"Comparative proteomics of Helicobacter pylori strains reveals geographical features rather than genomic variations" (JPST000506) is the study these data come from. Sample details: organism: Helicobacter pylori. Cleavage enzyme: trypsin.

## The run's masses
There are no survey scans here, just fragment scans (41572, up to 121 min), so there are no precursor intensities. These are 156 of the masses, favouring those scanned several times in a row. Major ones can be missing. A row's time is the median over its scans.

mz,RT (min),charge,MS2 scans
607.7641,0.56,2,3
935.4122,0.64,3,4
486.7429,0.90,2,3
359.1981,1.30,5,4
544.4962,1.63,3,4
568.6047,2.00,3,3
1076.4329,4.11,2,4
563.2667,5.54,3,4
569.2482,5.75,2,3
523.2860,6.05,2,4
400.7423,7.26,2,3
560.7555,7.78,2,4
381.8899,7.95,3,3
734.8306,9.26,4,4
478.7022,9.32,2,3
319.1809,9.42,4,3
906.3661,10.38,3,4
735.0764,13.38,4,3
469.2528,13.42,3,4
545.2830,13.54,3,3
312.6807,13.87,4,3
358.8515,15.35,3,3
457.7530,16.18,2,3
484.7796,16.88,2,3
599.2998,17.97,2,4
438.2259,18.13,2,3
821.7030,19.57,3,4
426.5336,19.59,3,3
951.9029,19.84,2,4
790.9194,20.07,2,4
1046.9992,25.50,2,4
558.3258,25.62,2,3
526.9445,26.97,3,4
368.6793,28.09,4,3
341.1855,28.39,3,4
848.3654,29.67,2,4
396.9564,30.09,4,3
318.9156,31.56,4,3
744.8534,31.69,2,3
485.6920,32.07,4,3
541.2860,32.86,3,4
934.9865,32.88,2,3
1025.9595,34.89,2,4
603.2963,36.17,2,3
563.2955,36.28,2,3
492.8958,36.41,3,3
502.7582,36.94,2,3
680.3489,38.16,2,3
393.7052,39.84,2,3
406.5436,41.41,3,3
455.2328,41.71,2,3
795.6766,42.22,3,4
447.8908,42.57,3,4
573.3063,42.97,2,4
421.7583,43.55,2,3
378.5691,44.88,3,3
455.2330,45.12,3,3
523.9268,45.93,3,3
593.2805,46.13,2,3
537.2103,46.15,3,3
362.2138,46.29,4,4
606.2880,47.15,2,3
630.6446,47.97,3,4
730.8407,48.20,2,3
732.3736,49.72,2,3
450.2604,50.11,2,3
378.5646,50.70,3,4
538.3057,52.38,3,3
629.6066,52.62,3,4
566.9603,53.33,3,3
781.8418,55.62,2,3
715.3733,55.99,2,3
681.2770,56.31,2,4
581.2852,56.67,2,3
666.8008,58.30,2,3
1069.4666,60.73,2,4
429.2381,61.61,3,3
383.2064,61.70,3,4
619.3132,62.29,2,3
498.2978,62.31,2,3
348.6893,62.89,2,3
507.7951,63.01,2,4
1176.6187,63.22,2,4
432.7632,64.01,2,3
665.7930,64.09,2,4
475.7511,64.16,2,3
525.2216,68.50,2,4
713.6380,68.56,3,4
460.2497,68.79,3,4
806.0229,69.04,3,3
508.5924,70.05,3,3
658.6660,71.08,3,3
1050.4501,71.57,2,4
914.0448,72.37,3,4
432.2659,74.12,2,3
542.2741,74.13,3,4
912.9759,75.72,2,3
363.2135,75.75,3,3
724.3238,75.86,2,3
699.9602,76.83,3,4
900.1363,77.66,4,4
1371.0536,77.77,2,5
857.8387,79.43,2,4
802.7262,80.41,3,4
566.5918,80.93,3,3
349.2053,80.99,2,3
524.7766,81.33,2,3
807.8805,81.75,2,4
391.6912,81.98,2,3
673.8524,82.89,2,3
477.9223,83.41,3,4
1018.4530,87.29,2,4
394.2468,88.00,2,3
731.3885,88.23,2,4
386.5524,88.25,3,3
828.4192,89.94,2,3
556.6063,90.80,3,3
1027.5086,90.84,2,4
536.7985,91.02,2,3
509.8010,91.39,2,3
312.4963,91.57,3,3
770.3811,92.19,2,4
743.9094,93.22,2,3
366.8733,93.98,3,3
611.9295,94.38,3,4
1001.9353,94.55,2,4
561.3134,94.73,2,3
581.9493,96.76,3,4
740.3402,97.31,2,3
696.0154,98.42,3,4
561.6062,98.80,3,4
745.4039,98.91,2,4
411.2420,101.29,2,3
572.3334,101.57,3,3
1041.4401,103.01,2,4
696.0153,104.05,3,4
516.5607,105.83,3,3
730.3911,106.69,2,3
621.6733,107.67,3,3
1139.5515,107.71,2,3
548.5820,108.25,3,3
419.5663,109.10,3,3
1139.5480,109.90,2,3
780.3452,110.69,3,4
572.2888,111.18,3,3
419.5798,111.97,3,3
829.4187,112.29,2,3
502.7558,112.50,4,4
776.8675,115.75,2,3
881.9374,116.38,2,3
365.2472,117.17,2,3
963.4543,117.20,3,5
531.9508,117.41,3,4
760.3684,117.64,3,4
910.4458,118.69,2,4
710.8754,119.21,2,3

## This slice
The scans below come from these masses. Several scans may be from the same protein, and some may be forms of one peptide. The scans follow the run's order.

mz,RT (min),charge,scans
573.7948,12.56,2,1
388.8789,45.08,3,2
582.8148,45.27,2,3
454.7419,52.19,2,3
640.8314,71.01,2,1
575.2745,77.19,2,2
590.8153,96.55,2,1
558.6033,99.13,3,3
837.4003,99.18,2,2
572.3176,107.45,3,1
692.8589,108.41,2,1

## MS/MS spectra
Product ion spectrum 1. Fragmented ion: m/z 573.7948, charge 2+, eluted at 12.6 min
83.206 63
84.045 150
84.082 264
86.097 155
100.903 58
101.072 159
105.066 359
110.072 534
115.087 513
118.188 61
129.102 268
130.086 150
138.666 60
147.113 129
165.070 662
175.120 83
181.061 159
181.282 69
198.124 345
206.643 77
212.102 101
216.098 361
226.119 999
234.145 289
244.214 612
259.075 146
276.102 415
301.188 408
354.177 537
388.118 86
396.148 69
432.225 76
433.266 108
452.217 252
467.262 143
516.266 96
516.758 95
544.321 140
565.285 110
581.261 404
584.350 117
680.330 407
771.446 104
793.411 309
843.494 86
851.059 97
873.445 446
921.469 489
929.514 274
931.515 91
Ranked matches:
1) PQQIVESMSK (confidence 99%)
Interpreted peaks:
b2 226.12
b3 354.18
y8 921.47
y6 680.33
y5 581.26
a2 198.12
y7 793.41
y2 234.15
y1-H2O 129.10
imm K-NH3 84.08
y4 452.22
imm Q 101.07
imm L/I 86.10
imm E-H2O 84.05
y1-NH3 130.09
b4 467.26
y1 147.11
parent-NH3²⁺ 565.29
y9-H2O²⁺ 516.27
y9-NH3²⁺ 516.76

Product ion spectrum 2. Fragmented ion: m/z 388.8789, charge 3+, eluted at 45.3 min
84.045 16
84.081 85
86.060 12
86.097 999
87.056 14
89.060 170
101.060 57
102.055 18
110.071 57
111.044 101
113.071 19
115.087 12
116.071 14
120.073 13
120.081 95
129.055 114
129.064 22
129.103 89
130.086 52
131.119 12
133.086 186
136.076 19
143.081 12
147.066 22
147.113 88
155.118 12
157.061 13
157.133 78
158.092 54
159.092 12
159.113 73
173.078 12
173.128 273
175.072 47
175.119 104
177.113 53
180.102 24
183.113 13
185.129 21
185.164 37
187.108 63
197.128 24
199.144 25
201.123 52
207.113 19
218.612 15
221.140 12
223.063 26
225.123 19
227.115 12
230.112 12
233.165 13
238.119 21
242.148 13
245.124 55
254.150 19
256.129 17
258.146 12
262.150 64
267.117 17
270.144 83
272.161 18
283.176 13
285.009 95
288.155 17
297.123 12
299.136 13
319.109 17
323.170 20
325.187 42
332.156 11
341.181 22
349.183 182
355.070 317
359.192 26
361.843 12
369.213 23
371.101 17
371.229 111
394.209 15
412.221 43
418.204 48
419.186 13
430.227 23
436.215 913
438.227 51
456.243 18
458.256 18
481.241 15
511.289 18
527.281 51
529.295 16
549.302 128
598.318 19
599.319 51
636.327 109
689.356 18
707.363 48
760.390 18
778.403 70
Ranked matches:
1) VSSIAASISSSR (confidence 99%)
Interpreted peaks:
imm L/I 86.10
y4 436.22
int SI-CO 173.13
y3 349.18
y5 549.30
y6 636.33
y1 175.12
int SSI-H2O 270.14
int IA-CO 157.13
a2 159.11
y8 778.40
y2 262.15
b2 187.11
y2-NH3 245.12
y1-NH3 158.09
int SI 201.12
y4-H2O 418.20
y7 707.36
int SS 175.07
int SSIA 359.19
b4-H2O 369.21
int IA 185.13
b7-H2O 598.32
int SIA-H2O 254.15
b6-H2O 511.29
int SIA 272.16
y8-H2O 760.39
b5 458.26
y7-H2O 689.36
int SSI 288.16
b3-H2O 256.13
b6 529.30
y4²⁺ 218.61
int SS-H2O 157.06
y4-NH3 419.19
int SI-H2O 183.11
int AA 143.08
int AAS 230.11
int AA-CO 115.09
y3-NH3 332.16

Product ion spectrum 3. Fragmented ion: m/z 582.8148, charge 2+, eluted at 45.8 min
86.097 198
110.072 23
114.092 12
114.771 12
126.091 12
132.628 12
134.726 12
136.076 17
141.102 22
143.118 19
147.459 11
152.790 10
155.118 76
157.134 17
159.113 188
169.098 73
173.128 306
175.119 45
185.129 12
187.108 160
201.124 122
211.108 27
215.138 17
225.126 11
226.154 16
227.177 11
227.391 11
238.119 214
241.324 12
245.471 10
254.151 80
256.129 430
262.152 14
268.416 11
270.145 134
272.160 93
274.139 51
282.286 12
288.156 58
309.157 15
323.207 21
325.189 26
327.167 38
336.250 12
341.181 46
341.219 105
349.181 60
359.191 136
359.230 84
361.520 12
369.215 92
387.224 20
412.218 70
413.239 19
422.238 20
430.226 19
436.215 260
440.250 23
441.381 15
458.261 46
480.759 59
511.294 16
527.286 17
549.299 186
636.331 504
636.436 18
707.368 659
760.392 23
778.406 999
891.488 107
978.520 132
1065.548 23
The same neutral mass as scan 2, in a different charge state and at about the same time. The peaks in common include scan 2's y1, y2, y3, y4, y5, y6, y7 and y8.
Ranked matches:
1) VSSIAASISSSR (confidence 99%)
Interpreted peaks:
y8 778.41
y7 707.37
y6 636.33
b3-H2O 256.13
int SI-CO 173.13
y4 436.22
imm L/I 86.10
a2 159.11
y5 549.30
b2 187.11
int SSIA 359.19
int SSI-H2O 270.15
y10 978.52
int SI 201.12
y9 891.49
int SIA 272.16
b4-H2O 369.22
a4 359.23
int SIA-H2O 254.15
b2-H2O 169.10
y3 349.18
y10-H2O²⁺ 480.76
int SSI 288.16
b3 274.14
b5 458.26
y1 175.12
b5-H2O 440.25
y8-H2O 760.39
y11 1065.55
b4 387.22
int IA-CO 157.13
y2 262.15
int IA 185.13

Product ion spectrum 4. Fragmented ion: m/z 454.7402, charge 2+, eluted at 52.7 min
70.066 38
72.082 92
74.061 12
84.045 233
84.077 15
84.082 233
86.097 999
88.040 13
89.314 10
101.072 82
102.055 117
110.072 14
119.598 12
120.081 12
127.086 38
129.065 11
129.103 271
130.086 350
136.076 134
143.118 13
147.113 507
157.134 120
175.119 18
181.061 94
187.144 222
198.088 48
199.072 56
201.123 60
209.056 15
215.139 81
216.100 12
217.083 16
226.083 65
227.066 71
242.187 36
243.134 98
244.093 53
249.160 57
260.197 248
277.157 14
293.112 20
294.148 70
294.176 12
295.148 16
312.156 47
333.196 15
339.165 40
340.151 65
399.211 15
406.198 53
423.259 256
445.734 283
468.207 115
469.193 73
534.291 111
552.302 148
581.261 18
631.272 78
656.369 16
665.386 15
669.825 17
Ranked matches:
1) QDLEYLK (confidence 99%)
Interpreted peaks:
imm L/I 86.10
y1 147.11
y1-NH3 130.09
parent-H2O²⁺ 445.73
y1-H2O 129.10
y3 423.26
y2 260.20
imm K-NH3 84.08
imm E-H2O 84.05
y4 552.30
imm Y 136.08
imm E 102.06
b4-H2O 468.21
y4-H2O 534.29
int LE 243.13
a1 101.07
int LE-CO 215.14
b5-H2O 631.27
b4-NH3 469.19
b2-NH3 227.07
b2-H2O 226.08
b3-NH3 340.15
int YL-CO 249.16
b2 244.09
int LEY 406.20
b3-H2O 339.17
y2-H2O 242.19
int EY 293.11
y5²⁺ 333.20
y5 665.39
int YL 277.16
imm D 88.04
a2 216.10

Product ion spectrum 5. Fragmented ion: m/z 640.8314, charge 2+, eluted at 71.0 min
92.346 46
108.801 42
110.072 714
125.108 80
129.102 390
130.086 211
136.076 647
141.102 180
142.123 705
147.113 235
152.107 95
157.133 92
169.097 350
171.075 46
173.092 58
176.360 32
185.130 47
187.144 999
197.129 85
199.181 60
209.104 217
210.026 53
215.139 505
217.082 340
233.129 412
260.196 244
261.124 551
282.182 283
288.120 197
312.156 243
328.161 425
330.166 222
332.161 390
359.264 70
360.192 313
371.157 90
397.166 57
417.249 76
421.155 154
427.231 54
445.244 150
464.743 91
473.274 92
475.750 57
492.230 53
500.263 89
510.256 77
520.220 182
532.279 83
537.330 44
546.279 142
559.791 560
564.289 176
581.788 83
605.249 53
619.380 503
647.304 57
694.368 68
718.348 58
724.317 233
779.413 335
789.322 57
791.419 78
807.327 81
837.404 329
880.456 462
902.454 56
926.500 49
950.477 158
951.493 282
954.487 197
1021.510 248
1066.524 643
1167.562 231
Ranked matches:
1) ITDATC(+57.02)PYVIK (confidence 99%)
Interpreted peaks:
a2 187.14
imm Y 136.08
y9 1066.52
b2 215.14
y5 619.38
y7 880.46
y1-H2O 129.10
y6 779.41
int PYV 360.19
y8 951.49
y2 260.20
b3-H2O 312.16
y1 147.11
y10 1167.56
b3 330.17
y1-NH3 130.09
int TDA 288.12
int C(+57.02)PYV 520.22
int C(+57.02)PY 421.16
int PYVI 473.27
b2-H2O 197.13
y3 359.26

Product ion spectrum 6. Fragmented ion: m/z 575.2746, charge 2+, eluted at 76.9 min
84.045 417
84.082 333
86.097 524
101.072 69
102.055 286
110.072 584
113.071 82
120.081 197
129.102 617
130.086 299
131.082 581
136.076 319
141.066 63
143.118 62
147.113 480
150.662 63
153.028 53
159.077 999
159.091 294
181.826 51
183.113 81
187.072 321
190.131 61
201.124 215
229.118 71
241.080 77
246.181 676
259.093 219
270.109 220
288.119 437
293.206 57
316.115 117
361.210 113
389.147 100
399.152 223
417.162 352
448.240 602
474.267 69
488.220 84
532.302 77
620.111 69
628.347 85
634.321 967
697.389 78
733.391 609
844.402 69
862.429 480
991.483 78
Ranked matches:
1) TGEEVWSDVK (confidence 99%)
Interpreted peaks:
b2 159.08
y5 634.32
y2 246.18
y1-H2O 129.10
y6 733.39
y4 448.24
a2 131.08
y1 147.11
y7 862.43
b3 288.12
imm E-H2O 84.05
b4 417.16
imm K-NH3 84.08
int GE 187.07
y1-NH3 130.09
imm W 159.09
imm E 102.06
b4-H2O 399.15
b3-H2O 270.11
int EE 259.09
int EV-CO 201.12
int GEE 316.12
y3 361.21
int WSD 389.15
y8 991.48
int EE-H2O 241.08
int EV 229.12
b2-H2O 141.07

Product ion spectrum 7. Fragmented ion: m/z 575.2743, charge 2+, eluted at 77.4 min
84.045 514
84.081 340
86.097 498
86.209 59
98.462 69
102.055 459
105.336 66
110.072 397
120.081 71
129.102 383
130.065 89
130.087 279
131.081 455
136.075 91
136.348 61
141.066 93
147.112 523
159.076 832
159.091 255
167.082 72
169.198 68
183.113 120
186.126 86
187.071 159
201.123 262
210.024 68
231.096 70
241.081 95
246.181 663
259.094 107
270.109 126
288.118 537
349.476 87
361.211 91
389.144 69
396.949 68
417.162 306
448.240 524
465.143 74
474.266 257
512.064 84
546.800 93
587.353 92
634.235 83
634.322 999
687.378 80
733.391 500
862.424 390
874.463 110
Same precursor as scan 6. Recurring here: that scan's b4, y1, y2, y3, y4, y5, y6 and y7.
Ranked matches:
1) TGEEVWSDVK (confidence 99%)
Interpreted peaks:
y5 634.32
b2 159.08
y2 246.18
b3 288.12
y4 448.24
y1 147.11
imm E-H2O 84.05
y6 733.39
imm E 102.06
a2 131.08
y7 862.42
y1-H2O 129.10
imm K-NH3 84.08
b4 417.16
y1-NH3 130.09
imm W 159.09
int GE 187.07
b3-H2O 270.11
int EE 259.09
int EE-H2O 241.08
b2-H2O 141.07
y3 361.21
int EE-CO 231.10
int WSD 389.14

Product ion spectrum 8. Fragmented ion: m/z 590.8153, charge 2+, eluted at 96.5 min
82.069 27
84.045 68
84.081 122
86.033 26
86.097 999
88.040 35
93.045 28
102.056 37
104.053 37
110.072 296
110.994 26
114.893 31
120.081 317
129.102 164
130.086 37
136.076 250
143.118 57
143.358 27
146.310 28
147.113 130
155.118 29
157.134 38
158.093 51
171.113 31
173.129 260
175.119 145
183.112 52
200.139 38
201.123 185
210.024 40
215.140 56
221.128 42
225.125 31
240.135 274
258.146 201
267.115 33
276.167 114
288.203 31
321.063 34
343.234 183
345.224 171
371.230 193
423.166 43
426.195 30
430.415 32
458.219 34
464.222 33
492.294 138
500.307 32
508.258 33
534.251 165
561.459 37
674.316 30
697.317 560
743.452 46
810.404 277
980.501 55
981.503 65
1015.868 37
Ranked matches: no reliable match

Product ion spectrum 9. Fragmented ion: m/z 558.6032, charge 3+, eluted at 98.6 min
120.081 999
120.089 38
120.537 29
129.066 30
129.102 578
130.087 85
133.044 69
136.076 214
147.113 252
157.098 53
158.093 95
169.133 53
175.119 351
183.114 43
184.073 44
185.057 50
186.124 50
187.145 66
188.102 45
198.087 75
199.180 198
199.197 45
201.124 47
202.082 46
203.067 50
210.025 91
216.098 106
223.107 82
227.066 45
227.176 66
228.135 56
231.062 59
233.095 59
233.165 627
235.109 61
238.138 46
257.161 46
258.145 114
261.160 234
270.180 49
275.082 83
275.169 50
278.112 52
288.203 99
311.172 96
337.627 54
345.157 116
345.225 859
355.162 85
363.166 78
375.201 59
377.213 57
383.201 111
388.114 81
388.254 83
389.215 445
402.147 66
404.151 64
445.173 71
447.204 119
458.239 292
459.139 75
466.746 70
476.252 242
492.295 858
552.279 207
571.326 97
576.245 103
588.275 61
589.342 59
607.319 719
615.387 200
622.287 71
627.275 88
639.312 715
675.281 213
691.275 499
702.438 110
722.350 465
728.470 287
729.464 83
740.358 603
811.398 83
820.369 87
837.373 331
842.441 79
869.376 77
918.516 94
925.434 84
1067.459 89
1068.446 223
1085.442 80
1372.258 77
Ranked matches:
1) IFNTIC(+57.02)NATSYNQK (confidence 99%)
Interpreted peaks:
imm F 120.08
y5 639.31
a2 233.17
y6 740.36
y1-H2O 129.10
y6-H2O 722.35
y3 389.22
b4-H2O 458.24
y1 147.11
b4 476.25
b2 261.16
y9-NH3 1068.45
imm Y 136.08
y4 552.28
int FNT-H2O 345.16
y2-NH3 258.15
int NT 216.10
b5-H2O 571.33
y9-H2O 1067.46
y1-NH3 130.09
y8 925.43
int C(+57.02)N 275.08
y7 811.40
int FNT 363.17
int NT-H2O 198.09
y5-NH3 622.29
imm C(cam) 133.04
b3 375.20
b5 589.34
int YN 278.11
y2 275.17
y2-H2O 257.16
int NT-CO 188.10
Likely co-fragmented peptide: KGNM(+15.99)EDM(+15.99)DDDFGLR/3 at m/z 558.90, with y1 175.12, b2 186.12, y2 288.20, y3 345.23, b4 447.20, y4 492.30, b5 576.25, y5 607.32, b6 691.28, y7 837.37

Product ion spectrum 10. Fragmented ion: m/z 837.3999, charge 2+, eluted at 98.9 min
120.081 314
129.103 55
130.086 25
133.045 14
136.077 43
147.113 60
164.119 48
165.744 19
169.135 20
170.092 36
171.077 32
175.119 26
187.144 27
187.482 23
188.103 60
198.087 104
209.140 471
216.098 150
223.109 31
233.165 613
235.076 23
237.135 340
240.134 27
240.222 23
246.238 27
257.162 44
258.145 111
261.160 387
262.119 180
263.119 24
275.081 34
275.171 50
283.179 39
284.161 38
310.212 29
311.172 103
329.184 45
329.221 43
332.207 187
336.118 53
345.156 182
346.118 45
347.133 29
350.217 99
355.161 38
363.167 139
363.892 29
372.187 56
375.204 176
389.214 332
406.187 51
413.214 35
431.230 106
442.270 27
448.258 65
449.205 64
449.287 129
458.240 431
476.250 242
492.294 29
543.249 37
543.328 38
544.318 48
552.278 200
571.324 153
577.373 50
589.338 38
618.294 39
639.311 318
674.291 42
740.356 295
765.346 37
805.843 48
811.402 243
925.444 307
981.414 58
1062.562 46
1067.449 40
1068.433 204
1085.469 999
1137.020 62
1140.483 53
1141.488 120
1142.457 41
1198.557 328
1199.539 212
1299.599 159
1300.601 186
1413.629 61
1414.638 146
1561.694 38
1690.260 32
Same neutral mass as scan 9, at another charge and at about the same time. Shared peaks include scan 9's y1, y2, y3, y4, y5, y6, y7 and y8.
Ranked matches:
1) IFNTIC(+57.02)NATSYNQK (confidence 99%)
Interpreted peaks:
y9 1085.47
a2 233.17
b4-H2O 458.24
b2 261.16
y3 389.21
y10 1198.56
y5 639.31
imm F 120.08
y8 925.44
y6 740.36
y7 811.40
b4 476.25
y9-NH3 1068.43
y4 552.28
y11 iso1 1300.60
int FNT-H2O 345.16
int FN 262.12
b3 375.20
y11 1299.60
b5-H2O 571.32
int NT 216.10
int FNT 363.17
y2-NH3 258.15
int NT-H2O 198.09
int NTI-H2O 311.17
a4 448.26
y12 1413.63
int NT-CO 188.10
y1 147.11
y3-NH3 372.19
y1-H2O 129.10
y2 275.17
int NTI 329.18
int C(+57.02)NA 346.12
y2-H2O 257.16
imm Y 136.08
y9-H2O 1067.45
b5 589.34
int C(+57.02)N 275.08
y1-NH3 130.09
Likely co-fragmented peptide: HVIVVSGDGDGFAIGGNHTMHAC(+57.02)R/3 at m/z 836.40, with y1 175.12, b2 237.14, b3 350.22, y3 406.19, b4 449.29, y4 543.25, y5 674.29, y10 1140.48

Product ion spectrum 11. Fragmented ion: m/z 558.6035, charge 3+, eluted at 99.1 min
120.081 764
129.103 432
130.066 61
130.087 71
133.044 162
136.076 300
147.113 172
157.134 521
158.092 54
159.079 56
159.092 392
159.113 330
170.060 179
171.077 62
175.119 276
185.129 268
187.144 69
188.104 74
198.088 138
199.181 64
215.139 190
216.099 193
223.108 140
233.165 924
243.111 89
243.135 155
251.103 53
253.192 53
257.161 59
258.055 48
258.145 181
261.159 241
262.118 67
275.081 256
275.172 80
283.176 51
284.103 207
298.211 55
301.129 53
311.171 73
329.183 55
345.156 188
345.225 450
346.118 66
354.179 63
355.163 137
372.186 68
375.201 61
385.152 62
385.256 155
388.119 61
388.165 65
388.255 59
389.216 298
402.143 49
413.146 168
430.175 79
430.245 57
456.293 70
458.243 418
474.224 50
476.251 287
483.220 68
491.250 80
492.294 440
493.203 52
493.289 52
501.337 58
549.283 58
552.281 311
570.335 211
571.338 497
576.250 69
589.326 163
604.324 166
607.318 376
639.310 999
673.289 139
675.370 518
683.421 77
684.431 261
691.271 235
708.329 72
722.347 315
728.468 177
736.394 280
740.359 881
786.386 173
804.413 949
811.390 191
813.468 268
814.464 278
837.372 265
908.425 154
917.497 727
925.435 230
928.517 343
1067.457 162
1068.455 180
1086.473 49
The same precursor as scan 9. The peaks in common include scan 9's y1, y2, y3, y4, y5, y6, y7 and y8.
Ranked matches:
1) IFNTIC(+57.02)NATSYNQK (confidence 99%)
Interpreted peaks:
y5 639.31
a2 233.17
y6 740.36
imm F 120.08
y1-H2O 129.10
b4-H2O 458.24
y6-H2O 722.35
y4 552.28
imm Y 136.08
y3 389.22
b4 476.25
b2 261.16
y8 925.44
y7 811.39
y2-NH3 258.15
y9-NH3 1068.46
y1 147.11
b5 589.33
imm C(cam) 133.04
y9-H2O 1067.46
y8-NH3 908.43
y2 275.17
int NTI-H2O 311.17
y1-NH3 130.09
y3-NH3 372.19
int C(+57.02)NA 346.12
int IC(+57.02)N 388.17
b3 375.20
y2-H2O 257.16
int NTI 329.18
int SYNQ 493.20
Likely co-fragmented peptide: KGNM(+15.99)EDM(+15.99)DDDFGLR/3 at m/z 558.90, with y1 175.12, y3 345.23, y4 492.29, y5 607.32, b6 691.27, y7 837.37

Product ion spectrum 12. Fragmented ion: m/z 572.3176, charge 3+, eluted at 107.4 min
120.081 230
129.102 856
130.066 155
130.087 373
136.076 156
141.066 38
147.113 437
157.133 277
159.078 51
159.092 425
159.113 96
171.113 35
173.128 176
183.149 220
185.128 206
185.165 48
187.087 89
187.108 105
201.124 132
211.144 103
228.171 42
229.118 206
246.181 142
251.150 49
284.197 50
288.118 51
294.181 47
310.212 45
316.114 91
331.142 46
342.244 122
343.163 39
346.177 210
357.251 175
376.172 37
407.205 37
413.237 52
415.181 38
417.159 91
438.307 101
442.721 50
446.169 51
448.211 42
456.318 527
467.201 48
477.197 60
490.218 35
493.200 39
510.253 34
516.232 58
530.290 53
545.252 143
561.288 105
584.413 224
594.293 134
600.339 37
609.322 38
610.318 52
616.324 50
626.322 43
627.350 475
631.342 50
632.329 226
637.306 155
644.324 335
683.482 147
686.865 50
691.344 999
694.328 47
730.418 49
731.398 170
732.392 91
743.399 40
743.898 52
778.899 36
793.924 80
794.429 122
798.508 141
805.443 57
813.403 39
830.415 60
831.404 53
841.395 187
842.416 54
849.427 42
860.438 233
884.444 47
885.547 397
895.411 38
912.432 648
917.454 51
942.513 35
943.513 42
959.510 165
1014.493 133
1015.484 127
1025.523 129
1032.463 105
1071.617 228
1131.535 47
Ranked matches:
1) KTGEEVWSDVKPIVK (confidence 99%)
Interpreted peaks:
y1-H2O 129.10
y4 456.32
y1 147.11
imm W 159.09
y8 885.55
y1-NH3 130.09
b6 644.32
y9 1071.62
y5 584.41
y6 683.48
b5 545.25
y2 246.18
y7 798.51
y14²⁺ iso1 794.43
y6²⁺ 342.24
b9 1032.46
y4-H2O 438.31
int GEE 316.11
int TGEE 417.16
y14²⁺ 793.92
y13²⁺ iso1 743.90
int TGE 288.12
y5-NH3²⁺ 284.20
b10 1131.54
int PIV 310.21
y2-H2O 228.17
y13²⁺ 743.40
int GEEV 415.18
Likely co-fragmented peptide: TGGNHGIGFAIPSNM(+15.99)VK/3 at m/z 572.62, with b2 159.08, b5 467.20, y5 594.29, b7 637.31, y6 691.34, b8 694.33, b9 841.40, b10 912.43, b11 1025.52

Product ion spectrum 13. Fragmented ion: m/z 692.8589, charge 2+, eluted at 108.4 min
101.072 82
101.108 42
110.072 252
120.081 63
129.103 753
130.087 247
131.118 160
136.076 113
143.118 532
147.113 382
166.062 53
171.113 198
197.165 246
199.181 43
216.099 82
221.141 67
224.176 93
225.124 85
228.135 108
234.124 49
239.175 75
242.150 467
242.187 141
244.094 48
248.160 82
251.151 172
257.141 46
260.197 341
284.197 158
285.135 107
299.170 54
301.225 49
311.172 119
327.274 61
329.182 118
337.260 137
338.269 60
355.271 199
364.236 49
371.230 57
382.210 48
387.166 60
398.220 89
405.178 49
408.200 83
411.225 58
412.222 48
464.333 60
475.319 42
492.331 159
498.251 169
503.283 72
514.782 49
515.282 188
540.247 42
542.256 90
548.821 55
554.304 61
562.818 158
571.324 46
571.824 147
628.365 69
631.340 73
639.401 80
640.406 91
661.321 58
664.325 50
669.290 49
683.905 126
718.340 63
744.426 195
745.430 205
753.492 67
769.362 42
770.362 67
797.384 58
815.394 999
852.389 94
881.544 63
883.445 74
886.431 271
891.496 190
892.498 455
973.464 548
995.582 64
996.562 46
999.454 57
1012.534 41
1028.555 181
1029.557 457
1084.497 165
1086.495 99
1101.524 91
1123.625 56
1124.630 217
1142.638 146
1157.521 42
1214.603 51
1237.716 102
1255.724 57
Ranked matches:
1) GILQSAPGYSYTK (confidence 99%)
Interpreted peaks:
y7 815.39
y1-H2O 129.10
y9 973.46
a2 143.12
y1 147.11
y8 886.43
y1-NH3 130.09
b2 171.11
y4 498.25
y10-NH3 1084.50
b3 284.20
int LQS-H2O 311.17
int LQS 329.18
imm Y 136.08
y10 1101.52
y10-H2O²⁺ 542.26
y7²⁺ 408.20
imm Q 101.07
y2 248.16
y6 718.34
y3 411.23
y5 661.32
y7-H2O 797.38
y11 1214.60
int PGYS 405.18
int PGYSYT 669.29
imm K 101.11
Likely co-fragmented peptide: KLIHFLQNELK/2 at m/z 691.91, with b2 242.19, y2 260.20, b3 355.27, b4 492.33, y4 503.28, y5 631.34, b5 639.40, y6 744.43, y7 891.50, y8 1028.56, b9 1123.63

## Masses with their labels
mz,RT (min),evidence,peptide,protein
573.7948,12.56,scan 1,PQQIVESMSK,ispH
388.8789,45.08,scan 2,VSSIAASISSSR,lpoB
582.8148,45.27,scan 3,VSSIAASISSSR,lpoB
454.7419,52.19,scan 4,QDLEYLK,ispH
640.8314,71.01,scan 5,ITDATC(+57.02)PYVIK,ispH
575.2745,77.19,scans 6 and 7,TGEEVWSDVK,lpoB
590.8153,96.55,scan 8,unknown,-
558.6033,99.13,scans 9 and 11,IFNTIC(+57.02)NATSYNQK,ispH
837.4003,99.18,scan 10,IFNTIC(+57.02)NATSYNQK,ispH
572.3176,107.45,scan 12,KTGEEVWSDVKPIVK,lpoB
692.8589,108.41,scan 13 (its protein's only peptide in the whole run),GILQSAPGYSYTK,Lipoprotein (A0A2T6VU50) (rests on one peptide)

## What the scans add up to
- Scans 1, 4, 5, 9, 10 and 11: 4 peptides of 4-hydroxy-3-methylbut-2-enyl diphosphate reductase (ispH, P65185). These scans cover residues 75-81, 87-107 and 181-194 of its 274 residues.
- Scans 2, 3, 6, 7 and 12: 3 peptides of Penicillin-binding protein activator LpoB (lpoB, A0AB37UYN0). These scans cover residues 162-173 and 188-202 of its 210 residues.